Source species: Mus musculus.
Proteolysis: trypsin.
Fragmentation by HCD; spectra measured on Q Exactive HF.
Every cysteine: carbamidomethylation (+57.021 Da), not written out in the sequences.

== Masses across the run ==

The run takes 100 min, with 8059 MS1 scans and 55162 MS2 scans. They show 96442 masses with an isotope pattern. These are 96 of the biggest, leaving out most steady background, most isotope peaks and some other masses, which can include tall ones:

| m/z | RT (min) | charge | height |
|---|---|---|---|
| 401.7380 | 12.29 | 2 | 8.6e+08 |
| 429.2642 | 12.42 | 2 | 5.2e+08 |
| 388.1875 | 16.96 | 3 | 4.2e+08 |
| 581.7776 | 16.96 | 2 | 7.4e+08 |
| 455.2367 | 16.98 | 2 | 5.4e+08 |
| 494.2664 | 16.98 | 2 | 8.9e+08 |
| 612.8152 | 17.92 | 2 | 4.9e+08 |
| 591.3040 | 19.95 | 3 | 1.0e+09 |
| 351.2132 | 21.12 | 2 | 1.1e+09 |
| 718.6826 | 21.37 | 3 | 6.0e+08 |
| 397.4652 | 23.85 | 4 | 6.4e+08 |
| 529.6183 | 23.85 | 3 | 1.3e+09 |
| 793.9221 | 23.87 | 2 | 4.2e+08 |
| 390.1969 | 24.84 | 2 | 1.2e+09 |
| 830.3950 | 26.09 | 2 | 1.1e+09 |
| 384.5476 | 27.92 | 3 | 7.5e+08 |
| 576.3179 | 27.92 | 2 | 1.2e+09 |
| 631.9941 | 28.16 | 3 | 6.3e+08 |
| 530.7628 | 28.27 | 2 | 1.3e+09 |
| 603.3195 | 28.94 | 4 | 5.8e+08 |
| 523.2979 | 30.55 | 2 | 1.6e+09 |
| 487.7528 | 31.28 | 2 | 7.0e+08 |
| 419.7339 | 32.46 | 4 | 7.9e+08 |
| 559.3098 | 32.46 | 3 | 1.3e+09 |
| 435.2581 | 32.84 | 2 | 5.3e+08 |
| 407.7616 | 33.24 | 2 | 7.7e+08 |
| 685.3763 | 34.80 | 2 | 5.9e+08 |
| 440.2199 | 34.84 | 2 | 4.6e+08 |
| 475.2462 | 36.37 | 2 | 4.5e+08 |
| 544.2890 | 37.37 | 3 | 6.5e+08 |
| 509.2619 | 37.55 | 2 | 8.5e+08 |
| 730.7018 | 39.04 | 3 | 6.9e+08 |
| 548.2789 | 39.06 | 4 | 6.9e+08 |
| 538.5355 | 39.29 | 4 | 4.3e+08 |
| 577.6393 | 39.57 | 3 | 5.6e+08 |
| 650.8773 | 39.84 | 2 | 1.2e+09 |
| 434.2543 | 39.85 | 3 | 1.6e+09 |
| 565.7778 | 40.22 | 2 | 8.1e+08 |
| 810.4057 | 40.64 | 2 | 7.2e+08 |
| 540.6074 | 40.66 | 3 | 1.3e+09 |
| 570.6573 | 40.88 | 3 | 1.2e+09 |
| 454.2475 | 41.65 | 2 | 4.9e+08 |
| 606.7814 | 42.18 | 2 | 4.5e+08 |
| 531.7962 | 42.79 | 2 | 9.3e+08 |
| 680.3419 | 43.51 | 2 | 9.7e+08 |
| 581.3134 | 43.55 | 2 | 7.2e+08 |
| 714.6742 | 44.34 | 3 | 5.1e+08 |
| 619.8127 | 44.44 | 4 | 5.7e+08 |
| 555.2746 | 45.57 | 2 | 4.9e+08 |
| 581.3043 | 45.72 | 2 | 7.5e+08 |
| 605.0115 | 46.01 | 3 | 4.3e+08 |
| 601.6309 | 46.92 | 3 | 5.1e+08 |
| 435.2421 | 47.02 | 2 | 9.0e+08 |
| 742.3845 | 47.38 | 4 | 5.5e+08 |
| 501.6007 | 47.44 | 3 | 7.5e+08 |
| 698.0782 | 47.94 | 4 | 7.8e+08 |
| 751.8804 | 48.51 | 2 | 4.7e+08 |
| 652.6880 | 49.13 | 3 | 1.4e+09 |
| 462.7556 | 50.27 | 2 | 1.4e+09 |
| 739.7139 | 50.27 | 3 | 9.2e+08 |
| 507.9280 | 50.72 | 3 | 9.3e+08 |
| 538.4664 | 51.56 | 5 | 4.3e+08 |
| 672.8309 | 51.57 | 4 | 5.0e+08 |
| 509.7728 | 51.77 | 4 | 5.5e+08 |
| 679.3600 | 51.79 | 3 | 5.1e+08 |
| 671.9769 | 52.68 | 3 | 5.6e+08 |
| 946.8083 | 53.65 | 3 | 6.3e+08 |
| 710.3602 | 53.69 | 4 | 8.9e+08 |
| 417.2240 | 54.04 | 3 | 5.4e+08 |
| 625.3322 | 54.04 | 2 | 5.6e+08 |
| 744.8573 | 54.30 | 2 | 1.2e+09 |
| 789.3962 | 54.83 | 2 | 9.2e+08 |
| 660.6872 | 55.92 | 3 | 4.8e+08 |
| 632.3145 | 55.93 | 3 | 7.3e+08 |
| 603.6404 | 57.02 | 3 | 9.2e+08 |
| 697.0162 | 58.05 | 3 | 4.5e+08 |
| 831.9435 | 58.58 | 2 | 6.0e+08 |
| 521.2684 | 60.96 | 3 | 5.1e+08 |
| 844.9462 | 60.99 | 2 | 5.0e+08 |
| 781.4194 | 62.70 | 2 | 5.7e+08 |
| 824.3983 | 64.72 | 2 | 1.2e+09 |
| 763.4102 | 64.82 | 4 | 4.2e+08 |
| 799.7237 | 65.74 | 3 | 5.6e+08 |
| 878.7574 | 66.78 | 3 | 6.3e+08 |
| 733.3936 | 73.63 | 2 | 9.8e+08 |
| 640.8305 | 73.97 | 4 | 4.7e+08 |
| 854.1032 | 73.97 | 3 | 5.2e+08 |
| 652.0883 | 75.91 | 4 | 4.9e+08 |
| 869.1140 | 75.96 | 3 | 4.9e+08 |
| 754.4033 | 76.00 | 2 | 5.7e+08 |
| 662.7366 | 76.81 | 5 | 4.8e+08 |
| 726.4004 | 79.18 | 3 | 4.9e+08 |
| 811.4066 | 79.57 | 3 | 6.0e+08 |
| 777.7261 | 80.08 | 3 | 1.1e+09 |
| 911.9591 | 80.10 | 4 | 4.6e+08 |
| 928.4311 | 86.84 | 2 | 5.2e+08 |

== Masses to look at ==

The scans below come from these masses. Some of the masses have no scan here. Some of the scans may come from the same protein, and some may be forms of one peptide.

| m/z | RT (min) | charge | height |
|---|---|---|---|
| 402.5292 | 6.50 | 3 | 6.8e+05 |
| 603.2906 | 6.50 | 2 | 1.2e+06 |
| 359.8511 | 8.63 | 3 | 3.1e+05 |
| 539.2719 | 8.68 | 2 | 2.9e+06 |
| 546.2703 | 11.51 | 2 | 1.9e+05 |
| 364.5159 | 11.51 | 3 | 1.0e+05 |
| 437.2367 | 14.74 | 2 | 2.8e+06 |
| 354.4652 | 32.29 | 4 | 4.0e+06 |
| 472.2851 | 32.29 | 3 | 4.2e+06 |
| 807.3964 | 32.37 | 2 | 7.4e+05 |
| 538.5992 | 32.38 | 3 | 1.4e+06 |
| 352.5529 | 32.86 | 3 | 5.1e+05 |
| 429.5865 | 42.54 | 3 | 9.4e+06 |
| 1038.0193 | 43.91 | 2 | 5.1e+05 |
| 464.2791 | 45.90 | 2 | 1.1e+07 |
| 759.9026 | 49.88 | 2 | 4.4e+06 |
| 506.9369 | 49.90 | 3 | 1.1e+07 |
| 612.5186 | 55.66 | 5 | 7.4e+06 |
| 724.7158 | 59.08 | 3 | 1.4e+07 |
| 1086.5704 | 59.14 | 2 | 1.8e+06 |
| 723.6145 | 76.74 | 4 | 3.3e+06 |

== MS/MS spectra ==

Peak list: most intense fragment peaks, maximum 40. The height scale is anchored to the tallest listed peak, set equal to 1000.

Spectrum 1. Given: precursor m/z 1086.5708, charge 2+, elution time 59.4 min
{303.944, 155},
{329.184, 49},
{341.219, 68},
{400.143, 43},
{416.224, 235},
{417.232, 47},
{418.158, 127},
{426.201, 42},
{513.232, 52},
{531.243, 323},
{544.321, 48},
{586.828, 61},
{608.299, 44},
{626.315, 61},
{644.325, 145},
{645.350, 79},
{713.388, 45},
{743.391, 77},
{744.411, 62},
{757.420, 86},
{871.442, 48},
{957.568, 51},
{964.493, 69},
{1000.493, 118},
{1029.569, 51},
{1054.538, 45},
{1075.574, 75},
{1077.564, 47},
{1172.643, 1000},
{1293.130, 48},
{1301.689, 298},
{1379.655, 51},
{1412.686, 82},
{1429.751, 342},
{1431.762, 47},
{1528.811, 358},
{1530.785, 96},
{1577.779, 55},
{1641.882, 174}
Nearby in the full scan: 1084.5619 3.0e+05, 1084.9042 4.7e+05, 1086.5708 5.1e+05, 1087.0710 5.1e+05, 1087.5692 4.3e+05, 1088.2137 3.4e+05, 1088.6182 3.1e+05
Fragment matches: 416.224 y4; 544.321 y5; 1075.574 y10; 1172.643 y11; 586.828 y11^2; 1301.689 y12; 1429.751 y13; 1528.811 y14; 1641.882 y15; 418.158 b5; 531.243 b6; 644.325 b7; 743.391 b8; 871.442 b9; 1000.493 b10; 400.143 b5-H2O; 513.232 b6-H2O; 626.315 b7-H2O; 1077.564 p-H2O^2; 329.184 internal SGAL; 341.219 internal IVQ
Proposed peptide: DSSGALIVQEPPSFVTKPGSR (confidence 90%)

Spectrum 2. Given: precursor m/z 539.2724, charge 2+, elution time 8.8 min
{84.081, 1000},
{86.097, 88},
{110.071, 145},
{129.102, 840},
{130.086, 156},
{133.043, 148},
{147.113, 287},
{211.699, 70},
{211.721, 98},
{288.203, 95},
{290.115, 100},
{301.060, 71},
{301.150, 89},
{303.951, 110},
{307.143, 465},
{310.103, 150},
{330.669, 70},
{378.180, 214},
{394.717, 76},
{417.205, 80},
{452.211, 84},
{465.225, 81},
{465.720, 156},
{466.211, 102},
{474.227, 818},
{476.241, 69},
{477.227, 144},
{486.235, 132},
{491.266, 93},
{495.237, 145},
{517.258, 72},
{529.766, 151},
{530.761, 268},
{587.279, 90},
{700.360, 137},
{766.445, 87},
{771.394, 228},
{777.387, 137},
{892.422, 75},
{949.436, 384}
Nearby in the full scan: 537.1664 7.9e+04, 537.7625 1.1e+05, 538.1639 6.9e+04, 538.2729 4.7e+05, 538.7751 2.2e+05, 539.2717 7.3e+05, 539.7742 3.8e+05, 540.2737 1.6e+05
Fragment matches: 147.113 y1; 307.143 y2; 378.180 y3; 491.266 y4; 777.387 y7; 892.422 y8; 949.436 y9; 301.150 b3; 587.279 b6; 700.360 b7; 771.394 b8; 466.211 b9^2; 129.102 y1-H2O; 130.086 y1-NH3; 290.115 y2-NH3; 530.761 p-NH3^2; 84.081 imm(K-NH3); 86.097 imm(L/I); 133.043 imm(C(cam))
Proposed peptide: KGDGTQLACK (confidence 99%)

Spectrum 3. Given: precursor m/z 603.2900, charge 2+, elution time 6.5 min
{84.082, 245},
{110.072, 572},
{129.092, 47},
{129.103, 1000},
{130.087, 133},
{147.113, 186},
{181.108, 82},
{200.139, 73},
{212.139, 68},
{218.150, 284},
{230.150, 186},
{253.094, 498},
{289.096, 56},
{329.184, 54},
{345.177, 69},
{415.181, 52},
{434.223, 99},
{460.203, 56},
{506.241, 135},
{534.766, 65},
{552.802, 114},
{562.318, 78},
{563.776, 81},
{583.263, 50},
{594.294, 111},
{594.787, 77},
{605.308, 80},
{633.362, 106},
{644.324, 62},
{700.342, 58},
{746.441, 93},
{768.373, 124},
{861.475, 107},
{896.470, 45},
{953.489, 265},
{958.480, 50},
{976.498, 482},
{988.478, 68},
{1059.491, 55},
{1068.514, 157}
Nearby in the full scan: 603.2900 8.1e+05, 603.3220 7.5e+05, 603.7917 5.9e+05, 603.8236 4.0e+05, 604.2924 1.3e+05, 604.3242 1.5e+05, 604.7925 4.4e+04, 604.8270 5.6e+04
Fragment matches: 147.113 y1; 218.150 y2; 506.241 y4; 605.308 y5; 768.373 y6; 896.470 y7; 953.489 y8; 1068.514 y9; 534.766 y9^2; 253.094 b2; 700.342 b6; 129.103 y1-H2O; 130.087 y1-NH3; 200.139 y2-H2O; 329.184 y3-NH3; 583.263 b5-H2O; 594.294 p-H2O^2; 289.096 internal CQ; 84.082 imm(K-NH3); 110.072 imm(H)
Proposed peptide: HDGKYVCQAK (confidence 99%)
Another precursor seems to contribute: TKDDLAKSEAK (2+), giving 230.150 b2; 345.177 b3; 434.223 y4; 460.203 b4; 562.318 y5; 633.362 y6; 644.324 b6; 746.441 y7; 861.475 y8; 976.498 y9

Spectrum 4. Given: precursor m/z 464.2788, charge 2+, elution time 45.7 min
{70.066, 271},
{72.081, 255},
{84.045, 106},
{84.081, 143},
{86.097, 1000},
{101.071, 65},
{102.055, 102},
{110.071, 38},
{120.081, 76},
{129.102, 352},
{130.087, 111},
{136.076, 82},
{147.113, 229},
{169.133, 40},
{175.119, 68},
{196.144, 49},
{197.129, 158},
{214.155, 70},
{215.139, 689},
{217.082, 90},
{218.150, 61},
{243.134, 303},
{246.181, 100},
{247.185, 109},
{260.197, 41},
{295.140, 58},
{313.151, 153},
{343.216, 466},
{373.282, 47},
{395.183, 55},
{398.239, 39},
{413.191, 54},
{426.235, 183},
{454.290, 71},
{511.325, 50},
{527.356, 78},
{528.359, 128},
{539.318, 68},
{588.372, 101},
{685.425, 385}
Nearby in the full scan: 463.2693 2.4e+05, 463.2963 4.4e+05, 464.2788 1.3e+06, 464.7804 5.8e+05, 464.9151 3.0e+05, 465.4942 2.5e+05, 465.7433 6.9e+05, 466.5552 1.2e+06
Fragment matches: 147.113 y1; 260.197 y2; 373.282 y3; 588.372 y5; 685.425 y6; 343.216 y6^2; 243.134 b2; 129.102 y1-H2O; 130.087 y1-NH3; 215.139 a2; 295.140 internal PSQ-H2O; 313.151 internal PSQ; 426.235 internal PSQL; 539.318 internal PSQLL; 70.066 imm(P); 84.045 imm(E-H2O); 84.081 imm(K-NH3); 86.097 imm(L/I); 101.071 imm(Q); 102.055 imm(E)
Proposed peptide: LEPSQLLK (confidence 99%)

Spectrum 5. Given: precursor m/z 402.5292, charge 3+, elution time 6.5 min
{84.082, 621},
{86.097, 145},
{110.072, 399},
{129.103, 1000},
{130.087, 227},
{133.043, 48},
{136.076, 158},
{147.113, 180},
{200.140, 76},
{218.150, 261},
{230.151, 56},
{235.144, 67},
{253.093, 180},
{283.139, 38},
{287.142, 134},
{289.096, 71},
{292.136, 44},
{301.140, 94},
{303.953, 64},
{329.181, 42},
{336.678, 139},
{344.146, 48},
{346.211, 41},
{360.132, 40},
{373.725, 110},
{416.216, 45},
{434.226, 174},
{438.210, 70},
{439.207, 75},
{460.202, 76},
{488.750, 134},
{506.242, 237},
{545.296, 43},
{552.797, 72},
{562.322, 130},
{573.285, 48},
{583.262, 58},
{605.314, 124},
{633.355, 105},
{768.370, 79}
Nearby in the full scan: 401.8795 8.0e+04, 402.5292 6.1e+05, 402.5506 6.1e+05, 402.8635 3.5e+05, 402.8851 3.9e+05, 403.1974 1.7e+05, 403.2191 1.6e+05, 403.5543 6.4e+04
The same neutral mass as scan 3, in a different charge state and at about the same time. The peaks in common include scan 3's b2, y1, y2, y4, y5 and y6.
Fragment matches: 147.113 y1; 218.150 y2; 346.211 y3; 506.242 y4; 605.314 y5; 768.370 y6; 253.093 b2; 438.210 b4; 301.140 b5^2; 129.103 y1-H2O; 130.087 y1-NH3; 200.140 y2-H2O; 329.181 y3-NH3; 583.262 b5-H2O; 292.136 b5-H2O^2; 360.132 internal CQA; 84.082 imm(K-NH3); 110.072 imm(H); 133.043 imm(C(cam)); 136.076 imm(Y)
Proposed peptide: HDGKYVCQAK (confidence 99%)
Another precursor seems to contribute: TKDDLAKSEAK (3+), giving 230.151 b2; 434.226 y4; 460.202 b4; 562.322 y5; 573.285 b5; 633.355 y6

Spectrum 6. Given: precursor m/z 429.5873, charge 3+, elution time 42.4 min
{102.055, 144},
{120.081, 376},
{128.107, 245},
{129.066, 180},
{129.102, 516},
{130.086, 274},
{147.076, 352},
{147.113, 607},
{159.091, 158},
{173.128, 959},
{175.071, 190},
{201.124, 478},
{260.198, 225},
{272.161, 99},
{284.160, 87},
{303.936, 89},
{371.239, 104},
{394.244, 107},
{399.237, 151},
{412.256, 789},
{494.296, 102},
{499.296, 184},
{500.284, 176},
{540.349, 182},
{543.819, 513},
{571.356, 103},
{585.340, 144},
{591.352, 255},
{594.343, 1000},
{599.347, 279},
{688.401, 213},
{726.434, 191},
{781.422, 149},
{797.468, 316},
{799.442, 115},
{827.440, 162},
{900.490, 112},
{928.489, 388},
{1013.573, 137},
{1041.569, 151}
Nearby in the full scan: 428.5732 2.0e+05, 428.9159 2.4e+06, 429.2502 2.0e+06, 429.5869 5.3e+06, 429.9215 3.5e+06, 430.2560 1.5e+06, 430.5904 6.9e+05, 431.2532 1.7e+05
Fragment matches: 147.113 y1; 260.198 y2; 494.296 y4; 591.352 y5; 688.401 y6; 543.819 y9^2; 594.343 y10^2; 201.124 b2; 599.347 b5; 129.102 y1-H2O; 130.086 y1-NH3; 799.442 y7-H2O; 585.340 y10-H2O^2; 173.128 a2; 571.356 a5; 371.239 internal TLR; 399.237 internal LRE; 500.284 internal TLRE; 102.055 imm(E); 120.081 imm(F)
Proposed peptide: VTLREPPSFIK (confidence 99%)
Another precursor seems to contribute: SSISLAWKPPAK (3+), giving 175.071 b2; 412.256 y4; 540.349 y5; 726.434 y6; 797.468 y7

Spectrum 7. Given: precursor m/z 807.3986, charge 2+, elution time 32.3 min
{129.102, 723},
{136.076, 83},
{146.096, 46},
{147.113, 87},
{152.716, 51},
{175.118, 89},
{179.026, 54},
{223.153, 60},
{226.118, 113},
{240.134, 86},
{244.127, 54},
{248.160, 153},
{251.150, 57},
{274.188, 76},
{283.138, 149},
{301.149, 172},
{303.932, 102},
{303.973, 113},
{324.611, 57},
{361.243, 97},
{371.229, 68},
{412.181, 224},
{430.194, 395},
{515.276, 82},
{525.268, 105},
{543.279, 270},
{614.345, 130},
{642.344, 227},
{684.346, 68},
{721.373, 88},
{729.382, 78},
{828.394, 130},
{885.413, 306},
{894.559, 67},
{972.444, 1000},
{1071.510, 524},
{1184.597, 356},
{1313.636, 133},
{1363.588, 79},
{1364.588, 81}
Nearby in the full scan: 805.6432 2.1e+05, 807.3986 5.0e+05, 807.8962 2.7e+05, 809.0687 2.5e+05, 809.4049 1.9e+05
Fragment matches: 147.113 y1; 248.160 y2; 361.243 y3; 684.346 y5; 828.394 y7; 885.413 y8; 972.444 y9; 1071.510 y10; 1184.597 y11; 1313.636 y12; 721.373 y13^2; 301.149 b3; 430.194 b4; 543.279 b5; 642.344 b6; 729.382 b7; 129.102 y1-H2O; 283.138 b3-H2O; 412.181 b4-H2O; 525.268 b5-H2O; 244.127 internal DK; 371.229 internal KEL; 136.076 imm(Y)
Proposed peptide: GDKELVSGGSCYITK (confidence 99%)

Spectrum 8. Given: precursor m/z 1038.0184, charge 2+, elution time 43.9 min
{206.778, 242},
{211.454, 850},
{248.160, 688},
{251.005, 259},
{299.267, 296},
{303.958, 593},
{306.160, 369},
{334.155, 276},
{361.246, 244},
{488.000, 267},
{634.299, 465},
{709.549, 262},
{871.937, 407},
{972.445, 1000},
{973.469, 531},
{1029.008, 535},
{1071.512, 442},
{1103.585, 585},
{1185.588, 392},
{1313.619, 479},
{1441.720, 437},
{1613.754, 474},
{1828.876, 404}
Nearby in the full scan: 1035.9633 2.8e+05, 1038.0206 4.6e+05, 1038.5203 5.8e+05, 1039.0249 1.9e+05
Relative to scan 7, this peptide measures about 461.24 Da heavier. Shared peaks include that scan's y2, y3, y9, y10 and y12. Shifted by that mass: scan 7's b6 to 1103.585 (b9 here).
Fragment matches: 248.160 y2; 361.246 y3; 972.445 y9; 1071.512 y10; 1313.619 y12; 1441.720 y13; 1613.754 y15; 334.155 b2; 634.299 b5; 1103.585 b9; 306.160 a2; 1029.008 p-H2O^2
Proposed peptide: WFKGDKELVSGGSCYITK (confidence 90%)

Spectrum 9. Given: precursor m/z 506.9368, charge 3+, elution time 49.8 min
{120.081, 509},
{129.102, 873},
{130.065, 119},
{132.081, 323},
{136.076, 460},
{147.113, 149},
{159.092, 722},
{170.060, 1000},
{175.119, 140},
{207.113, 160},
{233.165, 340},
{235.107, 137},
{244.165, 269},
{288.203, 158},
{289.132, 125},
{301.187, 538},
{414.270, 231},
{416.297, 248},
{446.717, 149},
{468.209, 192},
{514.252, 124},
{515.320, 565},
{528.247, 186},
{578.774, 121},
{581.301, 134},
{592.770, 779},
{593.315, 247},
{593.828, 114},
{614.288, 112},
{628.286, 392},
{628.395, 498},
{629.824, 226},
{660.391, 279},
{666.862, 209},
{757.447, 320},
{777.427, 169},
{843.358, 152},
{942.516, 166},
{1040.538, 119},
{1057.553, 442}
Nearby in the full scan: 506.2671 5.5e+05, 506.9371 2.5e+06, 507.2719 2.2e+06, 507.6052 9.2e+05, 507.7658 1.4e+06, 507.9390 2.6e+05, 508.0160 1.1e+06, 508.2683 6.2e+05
Fragment matches: 147.113 y1; 244.165 y2; 301.187 y3; 414.270 y4; 515.320 y5; 757.447 y7; 1057.553 y10; 666.862 y12^2; 129.102 y1-H2O; 120.081 imm(F); 159.092 imm(W)
Proposed peptide: WFKDGQELTLGPK (confidence 99%)

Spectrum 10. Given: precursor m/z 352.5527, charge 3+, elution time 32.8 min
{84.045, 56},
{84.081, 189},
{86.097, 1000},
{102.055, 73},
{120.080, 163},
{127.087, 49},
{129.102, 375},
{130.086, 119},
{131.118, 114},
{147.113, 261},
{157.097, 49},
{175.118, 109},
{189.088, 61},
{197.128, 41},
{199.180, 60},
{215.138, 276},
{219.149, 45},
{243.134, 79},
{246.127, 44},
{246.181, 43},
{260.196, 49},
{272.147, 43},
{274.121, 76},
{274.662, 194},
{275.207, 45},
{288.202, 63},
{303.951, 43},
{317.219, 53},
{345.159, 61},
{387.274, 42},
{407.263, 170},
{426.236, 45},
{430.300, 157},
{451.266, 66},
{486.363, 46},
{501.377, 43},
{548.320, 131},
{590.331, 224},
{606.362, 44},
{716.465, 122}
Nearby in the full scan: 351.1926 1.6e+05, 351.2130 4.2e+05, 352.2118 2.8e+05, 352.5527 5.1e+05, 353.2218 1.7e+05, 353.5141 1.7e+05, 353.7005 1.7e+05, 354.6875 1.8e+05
Against scan 4, the neutral mass is about 128.09 Da heavier. The peaks in common include scan 4's b2 and y1. Moved by the same mass, divided by the ion's charge: scan 4's y3 to 501.377 (y4 here), y5 to 716.465 (y6 here), y6^2 to 407.263 (y7^2 here).
Fragment matches: 147.113 y1; 275.207 y2; 501.377 y4; 716.465 y6; 407.263 y7^2; 243.134 b2; 129.102 y1-H2O; 130.086 y1-NH3; 215.138 a2; 426.236 internal PSQL; 84.045 imm(E-H2O); 84.081 imm(K-NH3); 86.097 imm(L/I); 102.055 imm(E)
Proposed peptide: LEPSQLLKK (confidence 99%)

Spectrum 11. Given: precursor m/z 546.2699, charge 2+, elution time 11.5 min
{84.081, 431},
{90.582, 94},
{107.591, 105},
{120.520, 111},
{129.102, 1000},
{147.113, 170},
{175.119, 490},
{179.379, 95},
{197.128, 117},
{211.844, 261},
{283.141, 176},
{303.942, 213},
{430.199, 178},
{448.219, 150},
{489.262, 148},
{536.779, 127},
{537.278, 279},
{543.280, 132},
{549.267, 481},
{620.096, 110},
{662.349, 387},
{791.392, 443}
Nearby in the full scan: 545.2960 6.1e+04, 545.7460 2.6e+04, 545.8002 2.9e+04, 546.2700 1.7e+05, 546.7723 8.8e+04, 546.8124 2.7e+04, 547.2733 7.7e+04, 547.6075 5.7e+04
Fragment matches: 175.119 y1; 448.219 y4; 549.267 y5; 662.349 y6; 791.392 y7; 430.199 b4; 543.280 b5; 283.141 b3-H2O; 84.081 imm(K-NH3)
Proposed peptide: DGKELTASDR (confidence 99%)

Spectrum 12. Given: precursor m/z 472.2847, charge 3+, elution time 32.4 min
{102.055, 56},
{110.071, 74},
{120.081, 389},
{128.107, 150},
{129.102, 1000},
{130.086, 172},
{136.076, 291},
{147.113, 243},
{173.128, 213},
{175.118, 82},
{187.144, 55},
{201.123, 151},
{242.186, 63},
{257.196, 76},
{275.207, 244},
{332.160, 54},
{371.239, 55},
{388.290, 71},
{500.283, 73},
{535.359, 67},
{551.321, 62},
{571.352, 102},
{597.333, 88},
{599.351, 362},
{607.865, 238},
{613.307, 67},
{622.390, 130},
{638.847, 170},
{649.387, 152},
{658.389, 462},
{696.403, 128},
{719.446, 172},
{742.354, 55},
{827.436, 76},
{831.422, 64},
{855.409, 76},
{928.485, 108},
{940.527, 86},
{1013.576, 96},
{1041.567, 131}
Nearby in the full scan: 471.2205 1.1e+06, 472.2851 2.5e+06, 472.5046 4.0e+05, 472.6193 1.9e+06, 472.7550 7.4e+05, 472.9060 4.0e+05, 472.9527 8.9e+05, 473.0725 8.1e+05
Against scan 6, this peptide measures about 128.09 Da heavier. Shared peaks include that scan's b2, b5 and y1. Shifted by that mass, divided by the ion's charge: scan 6's y2 to 388.290 (y3 here), y4 to 622.390 (y5 here), y5 to 719.446 (y6 here), y9^2 to 607.865 (y10^2 here), y10^2 to 658.389 (y11^2 here).
Fragment matches: 147.113 y1; 275.207 y2; 388.290 y3; 535.359 y4; 622.390 y5; 719.446 y6; 551.321 y9^2; 607.865 y10^2; 658.389 y11^2; 201.123 b2; 599.351 b5; 696.403 b6; 129.102 y1-H2O; 130.086 y1-NH3; 257.196 y2-H2O; 649.387 y11-H2O^2; 173.128 a2; 571.352 a5; 242.186 internal IK; 332.160 internal PSF; 371.239 internal TLR; 500.283 internal TLRE; 102.055 imm(E); 120.081 imm(F)
Proposed peptide: VTLREPPSFIKK (confidence 99%)

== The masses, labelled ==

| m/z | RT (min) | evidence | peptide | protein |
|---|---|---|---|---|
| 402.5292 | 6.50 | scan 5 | HDGKYVCQAK | Ttn |
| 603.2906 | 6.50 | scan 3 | HDGKYVCQAK | Ttn |
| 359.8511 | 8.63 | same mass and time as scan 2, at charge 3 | KGDGTQLACK | Ttn |
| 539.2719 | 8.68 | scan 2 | KGDGTQLACK | Ttn |
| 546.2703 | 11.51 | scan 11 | DGKELTASDR | Ttn |
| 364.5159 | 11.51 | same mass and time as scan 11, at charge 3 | DGKELTASDR | Ttn |
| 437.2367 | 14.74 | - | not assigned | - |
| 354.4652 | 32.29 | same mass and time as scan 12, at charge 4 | VTLREPPSFIKK | Ttn |
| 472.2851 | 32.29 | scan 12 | VTLREPPSFIKK | Ttn |
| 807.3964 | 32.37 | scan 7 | GDKELVSGGSCYITK | Ttn |
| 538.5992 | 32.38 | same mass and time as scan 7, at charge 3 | GDKELVSGGSCYITK | Ttn |
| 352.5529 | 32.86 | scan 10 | LEPSQLLKK | Ttn |
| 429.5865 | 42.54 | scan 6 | VTLREPPSFIK | Ttn |
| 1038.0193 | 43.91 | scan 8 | WFKGDKELVSGGSCYITK | Ttn |
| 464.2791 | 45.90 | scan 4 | LEPSQLLK | Ttn |
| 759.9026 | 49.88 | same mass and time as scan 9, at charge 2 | WFKDGQELTLGPK | Ttn |
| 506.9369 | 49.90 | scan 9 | WFKDGQELTLGPK | Ttn |
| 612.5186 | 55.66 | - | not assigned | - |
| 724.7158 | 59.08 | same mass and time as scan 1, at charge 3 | DSSGALIVQEPPSFVTKPGSR | Ttn |
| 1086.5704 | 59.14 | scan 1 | DSSGALIVQEPPSFVTKPGSR | Ttn |
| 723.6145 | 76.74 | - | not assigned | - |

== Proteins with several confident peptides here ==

- Scans 1, 2, 3, 4, 5, 6, 7, 8, 9, 10, 11 and 12: 11 peptides of Titin (Ttn, A2ASS6). These scans cover residues 5037-5046, 5083-5103, 5127-5144, 5193-5210, 5368-5379, 5440-5449 and 5500-5512 of its 35213 residues.